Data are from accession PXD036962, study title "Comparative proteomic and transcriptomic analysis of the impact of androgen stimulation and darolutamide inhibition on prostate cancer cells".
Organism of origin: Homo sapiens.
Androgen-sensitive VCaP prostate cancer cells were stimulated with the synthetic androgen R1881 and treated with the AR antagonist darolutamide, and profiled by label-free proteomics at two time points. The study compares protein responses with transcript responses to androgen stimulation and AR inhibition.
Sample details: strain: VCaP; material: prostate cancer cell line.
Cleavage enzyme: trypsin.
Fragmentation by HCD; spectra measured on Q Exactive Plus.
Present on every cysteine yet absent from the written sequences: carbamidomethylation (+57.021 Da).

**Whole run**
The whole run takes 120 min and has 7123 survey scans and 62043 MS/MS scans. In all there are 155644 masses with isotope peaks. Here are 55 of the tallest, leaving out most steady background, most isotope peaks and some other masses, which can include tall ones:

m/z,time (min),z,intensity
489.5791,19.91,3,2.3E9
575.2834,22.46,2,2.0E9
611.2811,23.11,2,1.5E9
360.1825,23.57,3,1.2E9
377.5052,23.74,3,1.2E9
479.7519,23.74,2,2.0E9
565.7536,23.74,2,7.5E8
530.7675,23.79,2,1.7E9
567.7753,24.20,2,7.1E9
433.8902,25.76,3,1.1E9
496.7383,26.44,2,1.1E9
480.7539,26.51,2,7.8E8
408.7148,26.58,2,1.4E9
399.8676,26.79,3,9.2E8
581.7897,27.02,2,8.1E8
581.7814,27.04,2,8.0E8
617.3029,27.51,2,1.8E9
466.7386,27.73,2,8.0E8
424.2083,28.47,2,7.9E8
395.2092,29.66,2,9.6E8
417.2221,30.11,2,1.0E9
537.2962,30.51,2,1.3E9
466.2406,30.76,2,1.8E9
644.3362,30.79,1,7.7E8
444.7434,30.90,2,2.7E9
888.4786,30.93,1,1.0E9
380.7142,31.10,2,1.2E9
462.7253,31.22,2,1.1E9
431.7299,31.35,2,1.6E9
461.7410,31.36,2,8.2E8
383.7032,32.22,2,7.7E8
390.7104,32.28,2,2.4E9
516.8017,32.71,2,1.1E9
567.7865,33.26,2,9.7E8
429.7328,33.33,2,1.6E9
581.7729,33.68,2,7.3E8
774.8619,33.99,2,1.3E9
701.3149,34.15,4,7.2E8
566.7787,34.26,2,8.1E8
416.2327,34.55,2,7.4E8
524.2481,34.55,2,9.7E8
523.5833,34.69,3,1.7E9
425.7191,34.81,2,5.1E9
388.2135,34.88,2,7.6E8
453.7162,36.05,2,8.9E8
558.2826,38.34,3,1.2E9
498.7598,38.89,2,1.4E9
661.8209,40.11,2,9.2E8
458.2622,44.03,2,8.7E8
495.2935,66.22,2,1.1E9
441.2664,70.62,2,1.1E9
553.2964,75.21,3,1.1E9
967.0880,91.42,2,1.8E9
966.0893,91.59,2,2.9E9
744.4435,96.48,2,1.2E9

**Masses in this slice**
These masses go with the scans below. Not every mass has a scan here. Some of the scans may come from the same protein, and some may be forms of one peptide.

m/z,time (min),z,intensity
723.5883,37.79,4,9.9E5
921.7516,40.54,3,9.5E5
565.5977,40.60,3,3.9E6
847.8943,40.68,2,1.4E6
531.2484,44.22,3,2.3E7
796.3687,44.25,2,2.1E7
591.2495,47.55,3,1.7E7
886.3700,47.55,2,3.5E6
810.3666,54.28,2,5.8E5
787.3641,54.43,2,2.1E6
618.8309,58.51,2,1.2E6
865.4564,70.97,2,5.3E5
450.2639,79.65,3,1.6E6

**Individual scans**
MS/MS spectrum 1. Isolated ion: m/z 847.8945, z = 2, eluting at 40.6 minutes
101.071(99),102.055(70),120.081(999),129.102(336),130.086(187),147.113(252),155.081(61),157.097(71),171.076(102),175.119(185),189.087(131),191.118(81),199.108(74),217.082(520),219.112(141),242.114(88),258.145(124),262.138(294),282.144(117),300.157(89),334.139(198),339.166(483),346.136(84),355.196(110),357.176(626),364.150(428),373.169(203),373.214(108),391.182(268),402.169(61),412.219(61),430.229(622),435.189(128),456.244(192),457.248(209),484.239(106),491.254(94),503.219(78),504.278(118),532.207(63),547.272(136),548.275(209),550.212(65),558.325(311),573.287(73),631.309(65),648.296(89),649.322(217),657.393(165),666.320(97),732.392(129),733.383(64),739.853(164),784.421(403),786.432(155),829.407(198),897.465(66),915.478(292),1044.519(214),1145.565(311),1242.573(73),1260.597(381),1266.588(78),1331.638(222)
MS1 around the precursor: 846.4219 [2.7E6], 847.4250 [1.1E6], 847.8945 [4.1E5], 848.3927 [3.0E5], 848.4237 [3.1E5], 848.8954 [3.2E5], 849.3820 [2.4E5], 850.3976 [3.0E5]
Best hit: TDFADTEEEVKGPEK (confidence 99%)
Fragment ions: y(1)+ = 147.113, y(4)+ = 430.229, y(5)+ = 558.325, y(6)+ = 657.393, y(7)+ = 786.432, y(8)+ = 915.478, y(9)+ = 1044.519, y(10)+ = 1145.565, y(10)++ = 573.287, y(11)+ = 1260.597, y(12)+ = 1331.638, y(12)++ = 666.320, y(13)++ = 739.853, b(2)+ = 217.082, b(3)+ = 364.150, b(4)+ = 435.189, b(5)+ = 550.212, y(1)-H2O+ = 129.102, y(1)-NH3+ = 130.086, y(2)-H2O+ = 258.145, y(3)-H2O+ = 355.196, y(4)-H2O+ = 412.219, y(8)-H2O+ = 897.465, y(11)-H2O+ = 1242.573, b(3)-H2O+ = 346.136, b(5)-H2O+ = 532.207, a(2)+ = 189.087, internal GP = 155.081, internal FA-CO = 191.118, internal FA = 219.112, internal DFA = 334.139, immonium E = 102.055, immonium F = 120.081

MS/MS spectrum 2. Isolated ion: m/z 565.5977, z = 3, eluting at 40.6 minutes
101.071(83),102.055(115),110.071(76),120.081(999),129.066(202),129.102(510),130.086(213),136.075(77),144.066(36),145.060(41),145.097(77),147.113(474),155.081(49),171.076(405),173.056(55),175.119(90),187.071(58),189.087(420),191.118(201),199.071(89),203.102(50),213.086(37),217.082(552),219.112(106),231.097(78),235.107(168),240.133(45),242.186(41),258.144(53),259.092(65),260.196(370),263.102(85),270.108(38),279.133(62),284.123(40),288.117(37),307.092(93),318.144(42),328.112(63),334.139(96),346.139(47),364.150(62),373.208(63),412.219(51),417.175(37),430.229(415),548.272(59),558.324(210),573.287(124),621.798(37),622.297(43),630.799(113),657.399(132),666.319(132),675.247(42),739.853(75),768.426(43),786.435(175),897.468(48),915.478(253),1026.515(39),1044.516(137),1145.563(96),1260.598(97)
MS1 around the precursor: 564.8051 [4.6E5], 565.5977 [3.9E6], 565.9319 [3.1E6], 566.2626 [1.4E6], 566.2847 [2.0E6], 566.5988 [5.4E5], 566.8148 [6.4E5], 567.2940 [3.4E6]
The same neutral mass as scan 1, in a different charge state and at about the same time. Recurring here: that scan's y(7)+, y(8)+, y(9)+, y(10)+, y(10)++, y(11)+, y(12)++ and y(13)++.
Best hit: TDFADTEEEVKGPEK (confidence 99%)
Fragment ions: y(1)+ = 147.113, y(3)+ = 373.208, y(4)+ = 430.229, y(5)+ = 558.324, y(7)+ = 786.435, y(8)+ = 915.478, y(9)+ = 1044.516, y(10)+ = 1145.563, y(10)++ = 573.287, y(11)+ = 1260.598, y(11)++ = 630.799, y(12)++ = 666.319, y(13)++ = 739.853, b(2)+ = 217.082, b(3)+ = 364.150, y(1)-H2O+ = 129.102, y(1)-NH3+ = 130.086, y(2)-H2O+ = 258.144, y(4)-H2O+ = 412.219, y(7)-H2O+ = 768.426, y(8)-H2O+ = 897.468, y(9)-H2O+ = 1026.515, y(11)-H2O++ = 621.798, b(2)-H2O+ = 199.071, b(3)-H2O+ = 346.139, b(4)-H2O+ = 417.175, a(2)+ = 189.087, internal GP = 155.081, internal AD = 187.071, internal FA-CO = 191.118, internal TE-CO = 203.102, internal TE-H2O = 213.086, internal FA = 219.112, internal TE = 231.097, internal DF-CO = 235.107, internal EE = 259.092, internal DF = 263.102, internal ADT-H2O = 270.108, internal GPE = 284.123, internal ADT = 288.117, internal DFA = 334.139, immonium E = 102.055, immonium F = 120.081, y(11)-H2O++ iso1 = 622.297

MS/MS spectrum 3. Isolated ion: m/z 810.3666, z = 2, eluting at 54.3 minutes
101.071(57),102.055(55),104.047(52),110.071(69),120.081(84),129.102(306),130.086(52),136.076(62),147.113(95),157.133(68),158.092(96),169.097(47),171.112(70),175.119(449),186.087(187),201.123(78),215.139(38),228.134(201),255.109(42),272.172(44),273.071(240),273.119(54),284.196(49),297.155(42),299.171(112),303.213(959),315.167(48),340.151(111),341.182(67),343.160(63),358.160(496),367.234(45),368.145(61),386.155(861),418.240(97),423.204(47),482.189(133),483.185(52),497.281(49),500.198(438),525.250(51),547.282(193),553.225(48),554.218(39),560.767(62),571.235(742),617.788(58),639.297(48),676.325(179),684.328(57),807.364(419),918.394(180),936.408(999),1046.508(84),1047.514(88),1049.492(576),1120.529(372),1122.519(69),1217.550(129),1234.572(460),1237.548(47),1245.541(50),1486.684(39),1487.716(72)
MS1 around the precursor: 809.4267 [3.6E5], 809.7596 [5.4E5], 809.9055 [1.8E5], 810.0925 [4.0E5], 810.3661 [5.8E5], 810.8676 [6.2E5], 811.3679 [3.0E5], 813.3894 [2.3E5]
Best hit: [Formyl]-EDINAIEMEEDKR (confidence 90%)
Fragment ions: y(1)+ = 175.119, y(2)+ = 303.213, y(3)+ = 418.240, y(4)+ = 547.282, y(5)+ = 676.325, y(6)+ = 807.364, y(7)+ = 936.408, y(8)+ = 1049.492, y(8)++ = 525.250, y(9)+ = 1120.529, y(9)++ = 560.767, y(10)+ = 1234.572, y(10)++ = 617.788, b(2)+ = 273.071, b(3)+ = 386.155, b(4)+ = 500.198, b(5)+ = 571.235, y(1)-NH3+ = 158.092, y(7)-H2O+ = 918.394, y(10)-NH3+ = 1217.550, b(3)-H2O+ = 368.145, b(4)-H2O+ = 482.189, b(5)-H2O+ = 553.225, a(3)+ = 358.160, internal NA = 186.087, internal IN = 228.134, internal INA = 299.171, internal DIN = 343.160, immonium E = 102.055

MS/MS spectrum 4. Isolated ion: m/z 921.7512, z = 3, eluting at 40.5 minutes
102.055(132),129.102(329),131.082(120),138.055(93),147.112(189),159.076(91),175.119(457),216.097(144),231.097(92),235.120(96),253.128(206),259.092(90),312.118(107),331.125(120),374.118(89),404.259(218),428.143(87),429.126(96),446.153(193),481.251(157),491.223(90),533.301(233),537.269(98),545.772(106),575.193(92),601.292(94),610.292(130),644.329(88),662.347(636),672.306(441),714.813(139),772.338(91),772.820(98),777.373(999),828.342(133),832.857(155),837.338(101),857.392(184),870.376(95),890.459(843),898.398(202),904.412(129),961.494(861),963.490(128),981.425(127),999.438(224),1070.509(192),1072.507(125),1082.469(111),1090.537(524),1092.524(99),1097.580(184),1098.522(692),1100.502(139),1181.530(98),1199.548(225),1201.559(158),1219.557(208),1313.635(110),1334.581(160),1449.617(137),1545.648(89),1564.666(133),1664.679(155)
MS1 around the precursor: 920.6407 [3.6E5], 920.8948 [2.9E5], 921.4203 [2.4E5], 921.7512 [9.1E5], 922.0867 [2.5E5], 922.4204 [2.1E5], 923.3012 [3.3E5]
Best hit: ASN[Deamidated]GNARPETVTNDDEEALDEETKR isolated at M+1 (confidence 90%)
Fragment ions: y(1)+ = 175.119, y(3)+ = 404.259, y(4)+ = 533.301, y(5)+ = 662.347, y(6)+ = 777.373, y(7)+ = 890.459, y(8)+ = 961.494, y(8)++ = 481.251, y(9)+ = 1090.537, y(9)++ = 545.772, y(10)+ = 1219.557, y(10)++ = 610.292, y(11)+ = 1334.581, y(12)+ = 1449.617, y(14)++ = 832.857, b(2)+ = 159.076, b(4)+ = 331.125, b(7)+ = 672.306, b(9)+ = 898.398, b(10)+ = 999.438, b(11)+ = 1098.522, b(12)+ = 1199.548, b(14)++ = 714.813, b(15)++ = 772.338, y(5)-H2O+ = 644.329, y(9)-H2O+ = 1072.507, y(9)-NH3++ = 537.269, y(10)-H2O+ = 1201.559, y(10)-H2O++ = 601.292, y(13)-H2O+ = 1545.648, b(5)-NH3+ = 428.143, b(10)-H2O+ = 981.425, b(10)-H2O++ = 491.223, b(16)-NH3++ = 828.342, a(2)+ = 131.082, internal TN = 216.097, internal ET = 231.097, internal EE = 259.092, internal DEE = 374.118, internal TNDD = 446.153, immonium E = 102.055

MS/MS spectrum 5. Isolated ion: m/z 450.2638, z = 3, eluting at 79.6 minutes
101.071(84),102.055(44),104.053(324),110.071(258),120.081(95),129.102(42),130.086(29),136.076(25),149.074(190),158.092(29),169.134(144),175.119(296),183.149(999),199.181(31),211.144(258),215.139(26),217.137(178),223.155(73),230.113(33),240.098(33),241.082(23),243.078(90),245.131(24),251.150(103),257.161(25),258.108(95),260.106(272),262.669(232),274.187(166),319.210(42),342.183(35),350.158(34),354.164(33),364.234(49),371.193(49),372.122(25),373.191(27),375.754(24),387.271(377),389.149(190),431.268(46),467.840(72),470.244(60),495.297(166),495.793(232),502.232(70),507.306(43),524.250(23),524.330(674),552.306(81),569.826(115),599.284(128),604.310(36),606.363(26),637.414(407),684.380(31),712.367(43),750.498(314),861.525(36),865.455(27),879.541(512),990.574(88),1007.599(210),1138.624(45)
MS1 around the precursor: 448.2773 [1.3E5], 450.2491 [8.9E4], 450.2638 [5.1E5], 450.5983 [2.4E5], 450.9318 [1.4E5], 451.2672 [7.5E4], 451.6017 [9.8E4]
Best hit: PIMQELLHIVR (confidence 99%)
Fragment ions: y(1)+ = 175.119, y(2)+ = 274.187, y(3)+ = 387.271, y(4)+ = 524.330, y(4)++ = 262.669, y(5)+ = 637.414, y(5)++ = 319.210, y(6)+ = 750.498, y(6)++ = 375.754, y(7)+ = 879.541, y(8)+ = 1007.599, y(9)++ = 569.826, b(2)+ = 211.144, b(3)+ = 342.183, b(4)+ = 470.244, b(5)+ = 599.284, b(6)+ = 712.367, y(1)-NH3+ = 158.092, y(2)-NH3+ = 257.161, y(4)-NH3+ = 507.306, y(7)-H2O+ = 861.525, y(7)-H2O++ = 431.268, y(8)-NH3+ = 990.574, y(8)-H2O++ = 495.297, y(8)-NH3++ = 495.793, a(2)+ = 183.149, internal IM-CO = 217.137, internal LH-CO = 223.155, internal QE-CO = 230.113, internal QE-H2O = 240.098, internal IM = 245.131, internal LH = 251.150, internal QE = 258.108, internal MQ = 260.106, internal LLH = 364.234, internal QEL = 371.193, internal IMQ = 373.191, internal MQE = 389.149, internal IMQE = 502.232, immonium Q = 101.071, immonium E = 102.055, immonium M = 104.053, immonium H = 110.071

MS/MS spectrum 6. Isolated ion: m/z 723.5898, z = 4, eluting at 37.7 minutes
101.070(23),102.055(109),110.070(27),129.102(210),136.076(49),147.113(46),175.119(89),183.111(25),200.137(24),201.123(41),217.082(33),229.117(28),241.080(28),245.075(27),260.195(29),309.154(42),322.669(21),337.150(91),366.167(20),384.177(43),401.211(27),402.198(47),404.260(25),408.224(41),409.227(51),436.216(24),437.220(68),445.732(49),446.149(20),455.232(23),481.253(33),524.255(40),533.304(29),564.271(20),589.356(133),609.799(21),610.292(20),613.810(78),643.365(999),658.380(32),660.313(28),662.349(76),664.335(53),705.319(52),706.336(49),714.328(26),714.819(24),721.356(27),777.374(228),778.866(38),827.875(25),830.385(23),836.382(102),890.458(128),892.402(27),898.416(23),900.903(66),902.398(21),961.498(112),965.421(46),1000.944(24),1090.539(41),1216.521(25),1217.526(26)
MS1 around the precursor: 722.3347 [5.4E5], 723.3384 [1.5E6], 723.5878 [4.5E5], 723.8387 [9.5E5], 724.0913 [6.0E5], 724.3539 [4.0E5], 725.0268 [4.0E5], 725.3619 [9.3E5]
Best hit: KASN[Deamidated]GNARPETVTNDDEEALDEETKR isolated at M+1 (confidence 85%) or KASNGN[Deamidated]ARPETVTNDDEEALDEETKR isolated at M+1 (confidence 5%)
Fragment ions, taking the likeliest candidate: y(1)+ = 175.119, y(3)+ = 404.260, y(4)+ = 533.304, y(5)+ = 662.349, y(6)+ = 777.374, y(7)+ = 890.458, y(7)++ = 445.732, y(8)+ = 961.498, y(8)++ = 481.253, y(9)+ = 1090.539, y(10)++ = 610.292, y(22)+++ = 830.385, b(2)+ = 200.137, b(4)+ = 402.198, b(11)++ = 564.271, b(12)++ = 613.810, b(13)++ = 664.335, b(14)++ = 721.356, b(15)++ = 778.866, b(16)++ = 836.382, b(17)++ = 900.903, b(18)++ = 965.421, b(19)++ = 1000.944, y(5)-H2O++ = 322.669, y(7)-NH3++ = 437.220, b(2)-NH3+ = 183.111, b(16)-NH3++ = 827.875, internal TNDD = 446.149, immonium E = 102.055

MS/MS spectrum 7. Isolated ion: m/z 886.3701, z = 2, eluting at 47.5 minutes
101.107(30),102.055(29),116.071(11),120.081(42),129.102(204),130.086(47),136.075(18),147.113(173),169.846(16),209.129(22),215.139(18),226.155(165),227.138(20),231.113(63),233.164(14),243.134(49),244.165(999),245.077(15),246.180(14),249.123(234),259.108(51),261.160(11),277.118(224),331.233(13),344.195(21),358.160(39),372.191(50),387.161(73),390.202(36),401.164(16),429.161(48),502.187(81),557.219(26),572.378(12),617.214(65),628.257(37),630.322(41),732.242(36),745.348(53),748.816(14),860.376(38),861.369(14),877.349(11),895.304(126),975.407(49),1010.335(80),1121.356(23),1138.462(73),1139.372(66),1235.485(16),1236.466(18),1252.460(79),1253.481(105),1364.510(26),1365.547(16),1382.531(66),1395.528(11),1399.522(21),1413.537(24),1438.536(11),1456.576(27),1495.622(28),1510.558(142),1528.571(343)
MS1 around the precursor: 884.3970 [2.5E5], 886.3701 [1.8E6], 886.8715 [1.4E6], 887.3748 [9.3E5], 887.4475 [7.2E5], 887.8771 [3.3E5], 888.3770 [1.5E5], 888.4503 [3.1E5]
Best hit: EFLEDYDDDRDDPK (confidence 99%)
Fragment ions: y(1)+ = 147.113, y(2)+ = 244.165, y(5)+ = 630.322, y(6)+ = 745.348, y(7)+ = 860.376, y(8)+ = 975.407, y(9)+ = 1138.462, y(10)+ = 1253.481, y(11)+ = 1382.531, y(12)+ = 1495.622, b(2)+ = 277.118, b(3)+ = 390.202, b(11)+ = 1413.537, b(12)+ = 1528.571, y(1)-H2O+ = 129.102, y(1)-NH3+ = 130.086, y(2)-H2O+ = 226.155, y(2)-NH3+ = 227.138, y(10)-H2O+ = 1235.485, y(10)-NH3+ = 1236.466, y(11)-H2O+ = 1364.510, b(2)-H2O+ = 259.108, b(3)-H2O+ = 372.191, b(11)-H2O+ = 1395.528, b(12)-H2O+ = 1510.558, a(1)+ = 102.055, a(2)+ = 249.123, internal LE-CO = 215.139, internal FL-CO = 233.164, internal LE = 243.134, internal ED = 245.077, internal FL = 261.160, internal LED = 358.160, internal DDR = 387.161, internal DDDR = 502.187, immonium K = 101.107, immonium F = 120.081, immonium Y = 136.075

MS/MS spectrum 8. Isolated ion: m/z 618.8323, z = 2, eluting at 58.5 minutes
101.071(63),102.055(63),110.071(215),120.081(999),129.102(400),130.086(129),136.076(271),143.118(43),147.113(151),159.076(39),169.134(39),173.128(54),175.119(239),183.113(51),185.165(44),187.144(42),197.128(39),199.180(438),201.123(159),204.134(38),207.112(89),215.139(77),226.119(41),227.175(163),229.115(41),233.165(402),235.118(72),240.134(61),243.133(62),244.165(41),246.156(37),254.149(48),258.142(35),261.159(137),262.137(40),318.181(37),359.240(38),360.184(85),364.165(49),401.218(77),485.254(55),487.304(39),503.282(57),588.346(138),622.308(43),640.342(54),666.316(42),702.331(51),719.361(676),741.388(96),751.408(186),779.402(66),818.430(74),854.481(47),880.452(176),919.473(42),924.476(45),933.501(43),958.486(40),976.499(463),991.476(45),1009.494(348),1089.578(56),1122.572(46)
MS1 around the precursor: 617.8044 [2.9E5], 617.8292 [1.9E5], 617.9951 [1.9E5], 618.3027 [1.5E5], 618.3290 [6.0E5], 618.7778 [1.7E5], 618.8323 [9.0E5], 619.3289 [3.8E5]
Best hit: FLGTVPHFYR (confidence 99%)
Fragment ions: y(1)+ = 175.119, y(3)+ = 485.254, y(4)+ = 622.308, y(5)+ = 719.361, y(5)++ = 360.184, y(6)+ = 818.430, y(7)+ = 919.473, y(8)+ = 976.499, y(9)+ = 1089.578, b(2)+ = 261.159, b(3)+ = 318.181, y(5)-NH3+ = 702.331, y(8)-H2O+ = 958.486, b(4)-H2O+ = 401.218, a(2)+ = 233.165, internal GT = 159.076, internal VP-CO = 169.134, internal TV-CO = 173.128, internal TV-H2O = 183.113, internal VP = 197.128, internal TV = 201.123, internal PH = 235.118, internal GTV-H2O = 240.134, internal GTV = 258.142, immonium H = 110.071, immonium F = 120.081, immonium Y = 136.076

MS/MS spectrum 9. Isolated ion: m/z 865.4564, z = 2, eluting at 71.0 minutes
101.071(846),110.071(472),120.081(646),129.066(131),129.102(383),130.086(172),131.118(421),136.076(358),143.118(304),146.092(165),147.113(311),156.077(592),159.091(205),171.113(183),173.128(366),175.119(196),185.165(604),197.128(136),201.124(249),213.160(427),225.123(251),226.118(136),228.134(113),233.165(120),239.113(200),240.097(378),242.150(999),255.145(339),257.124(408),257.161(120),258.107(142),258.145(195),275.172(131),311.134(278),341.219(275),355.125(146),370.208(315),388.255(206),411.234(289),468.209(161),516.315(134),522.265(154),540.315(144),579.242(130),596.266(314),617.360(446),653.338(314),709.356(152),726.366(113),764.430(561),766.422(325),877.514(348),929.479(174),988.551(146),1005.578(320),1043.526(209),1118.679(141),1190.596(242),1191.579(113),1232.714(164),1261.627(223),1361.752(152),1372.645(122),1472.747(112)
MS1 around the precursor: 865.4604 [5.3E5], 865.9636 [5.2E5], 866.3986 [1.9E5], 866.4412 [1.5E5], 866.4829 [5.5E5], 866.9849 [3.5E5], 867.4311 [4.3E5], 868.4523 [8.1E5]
Best hit: VLQQAFNYLNQGVVH (confidence 99%)
Fragment ions: y(1)+ = 156.077, y(2)+ = 255.145, y(4)+ = 411.234, y(6)+ = 653.338, y(7)+ = 766.422, y(8)+ = 929.479, y(9)+ = 1043.526, y(9)++ = 522.265, y(10)+ = 1190.596, y(11)+ = 1261.627, b(2)+ = 213.160, b(3)+ = 341.219, b(5)+ = 540.315, y(12)-NH3+ = 1372.645, a(2)+ = 185.165, internal LQQ = 370.208, immonium Q = 101.071, immonium H = 110.071, immonium F = 120.081, immonium Y = 136.076

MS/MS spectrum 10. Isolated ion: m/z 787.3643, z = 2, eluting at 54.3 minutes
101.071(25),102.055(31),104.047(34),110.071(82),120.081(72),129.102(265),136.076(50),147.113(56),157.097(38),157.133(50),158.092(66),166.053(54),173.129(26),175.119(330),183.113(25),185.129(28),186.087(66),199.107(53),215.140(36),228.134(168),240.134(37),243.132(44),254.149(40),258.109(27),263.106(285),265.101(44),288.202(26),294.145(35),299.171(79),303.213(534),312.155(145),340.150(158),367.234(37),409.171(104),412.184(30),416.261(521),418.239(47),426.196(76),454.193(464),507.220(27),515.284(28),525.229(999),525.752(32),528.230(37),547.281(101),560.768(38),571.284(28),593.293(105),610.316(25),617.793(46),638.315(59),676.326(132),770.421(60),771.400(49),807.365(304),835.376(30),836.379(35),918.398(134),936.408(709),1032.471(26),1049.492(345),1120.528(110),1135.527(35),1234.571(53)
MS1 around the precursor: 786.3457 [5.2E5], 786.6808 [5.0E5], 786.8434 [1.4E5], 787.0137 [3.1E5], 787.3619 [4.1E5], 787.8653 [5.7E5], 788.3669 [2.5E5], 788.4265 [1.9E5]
Against scan 3, the neutral mass is about 46.00 Da lighter. The peaks in common include that scan's y(5)+, y(6)+, y(7)+, y(8)+, y(9)+, y(9)++, y(10)+ and y(10)++. Shifted by that mass: scan 3's b(3)+ to 340.150, b(4)+ to 454.193, b(5)+ to 525.229.
Best hit: ED[Dehydrated]INAIEMEEDKR (confidence 60%) or E[Dehydrated]DINAIEMEEDKR (confidence 25%)
These differ only in where the modification sits.
Fragment ions, taking the likeliest candidate: y(1)+ = 175.119, y(2)+ = 303.213, y(3)+ = 418.239, y(4)+ = 547.281, y(5)+ = 676.326, y(6)+ = 807.365, y(7)+ = 936.408, y(8)+ = 1049.492, y(9)+ = 1120.528, y(9)++ = 560.768, y(10)+ = 1234.571, y(10)++ = 617.793, b(3)+ = 340.150, b(4)+ = 454.193, b(5)+ = 525.229, b(6)+ = 638.315, y(1)-NH3+ = 158.092, y(7)-H2O+ = 918.398, y(8)-NH3+ = 1032.471, b(5)-H2O+ = 507.220, a(1)+ = 102.055, a(3)+ = 312.155, a(4)+ = 426.196, a(6)+ = 610.316, internal AI-CO = 157.133, internal AI = 185.129, internal NA = 186.087, internal IE-CO = 215.140, internal IN = 228.134, internal IE = 243.132, internal INA = 299.171

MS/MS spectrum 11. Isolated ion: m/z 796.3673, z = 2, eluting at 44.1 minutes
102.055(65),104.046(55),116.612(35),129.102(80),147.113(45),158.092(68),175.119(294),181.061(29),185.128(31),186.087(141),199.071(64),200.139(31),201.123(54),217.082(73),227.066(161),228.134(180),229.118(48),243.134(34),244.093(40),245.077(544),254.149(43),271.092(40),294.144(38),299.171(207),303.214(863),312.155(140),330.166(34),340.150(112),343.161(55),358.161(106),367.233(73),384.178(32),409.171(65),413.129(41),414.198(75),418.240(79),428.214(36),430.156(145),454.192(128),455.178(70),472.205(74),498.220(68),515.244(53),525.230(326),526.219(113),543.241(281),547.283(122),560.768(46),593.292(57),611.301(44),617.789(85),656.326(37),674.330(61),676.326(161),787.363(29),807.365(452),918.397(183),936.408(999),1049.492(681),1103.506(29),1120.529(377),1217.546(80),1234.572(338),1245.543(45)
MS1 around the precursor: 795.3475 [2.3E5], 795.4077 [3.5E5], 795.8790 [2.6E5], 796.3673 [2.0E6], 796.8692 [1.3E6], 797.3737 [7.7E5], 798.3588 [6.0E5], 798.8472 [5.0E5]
Relative to scan 3, this peptide measures about 28.00 Da lighter. The peaks in common include scan 3's y(5)+, y(6)+, y(7)+, y(8)+, y(9)+, y(9)++, y(10)+ and y(10)++. Shifted by that mass: scan 3's b(2)+ to 245.077, b(3)+ to 358.161, b(4)+ to 472.205, b(5)+ to 543.241.
Best hit: EDINAIEMEEDKR (confidence 99%)
Fragment ions: y(1)+ = 175.119, y(2)+ = 303.214, y(3)+ = 418.240, y(4)+ = 547.283, y(5)+ = 676.326, y(6)+ = 807.365, y(7)+ = 936.408, y(8)+ = 1049.492, y(9)+ = 1120.529, y(9)++ = 560.768, y(10)+ = 1234.572, y(10)++ = 617.789, y(11)++ = 674.330, b(2)+ = 245.077, b(3)+ = 358.161, b(4)+ = 472.205, b(5)+ = 543.241, b(6)+ = 656.326, y(1)-NH3+ = 158.092, y(7)-H2O+ = 918.397, y(9)-NH3+ = 1103.506, y(10)-NH3+ = 1217.546, b(2)-H2O+ = 227.066, b(3)-H2O+ = 340.150, b(4)-H2O+ = 454.192, b(4)-NH3+ = 455.178, b(5)-H2O+ = 525.230, b(5)-NH3+ = 526.219, a(1)+ = 102.055, a(2)+ = 217.082, a(3)+ = 330.166, a(5)+ = 515.244, precursor-H2O++ = 787.363, internal AI = 185.128, internal NA = 186.087, internal IN-CO = 200.139, internal DI-CO = 201.123, internal IN = 228.134, internal DI = 229.118, internal IE = 243.134, internal INA = 299.171, internal DIN = 343.161, internal DINA = 414.198, internal NAIE = 428.214

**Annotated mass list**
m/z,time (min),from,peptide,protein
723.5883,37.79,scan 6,KASN[Deamidated]GNARPETVTNDDEEALDEETKR isolated at M+1,RBM25
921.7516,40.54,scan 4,ASN[Deamidated]GNARPETVTNDDEEALDEETKR isolated at M+1,RBM25
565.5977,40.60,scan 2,TDFADTEEEVKGPEK,SYTL2
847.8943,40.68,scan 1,TDFADTEEEVKGPEK,SYTL2
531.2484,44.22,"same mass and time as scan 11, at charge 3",EDINAIEMEEDKR,RBM25
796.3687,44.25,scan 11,EDINAIEMEEDKR,RBM25
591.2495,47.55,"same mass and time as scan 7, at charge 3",EFLEDYDDDRDDPK,RBM25
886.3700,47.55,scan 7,EFLEDYDDDRDDPK,RBM25
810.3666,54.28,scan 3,[Formyl]-EDINAIEMEEDKR,RBM25
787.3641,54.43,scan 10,ED[Dehydrated]INAIEMEEDKR (site uncertain),RBM25
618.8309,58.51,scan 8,FLGTVPHFYR,SYTL2 (or a close relative)
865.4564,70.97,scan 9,VLQQAFNYLNQGVVH,IPO8
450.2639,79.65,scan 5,PIMQELLHIVR,IPO8

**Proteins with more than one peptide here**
- Scans 1, 2 and 8: 2 peptides of Isoform 5 of Synaptotagmin-like protein 2 (SYTL2, Q9HCH5-7). These scans cover residues 208-222 and 637-646 of its 1256 residues. 1 of the peptides could also come from a close relative.
- Scans 3, 4, 6, 7, 10 and 11: 4 peptides of RNA-binding protein 25 (RBM25, P49756). These scans cover residues 177-202, 262-274 and 498-511 of its 843 residues.
- Scans 5 and 9: 2 peptides of Importin-8 (IPO8, O15397). These scans cover residues 322-336 and 542-552 of its 1037 residues.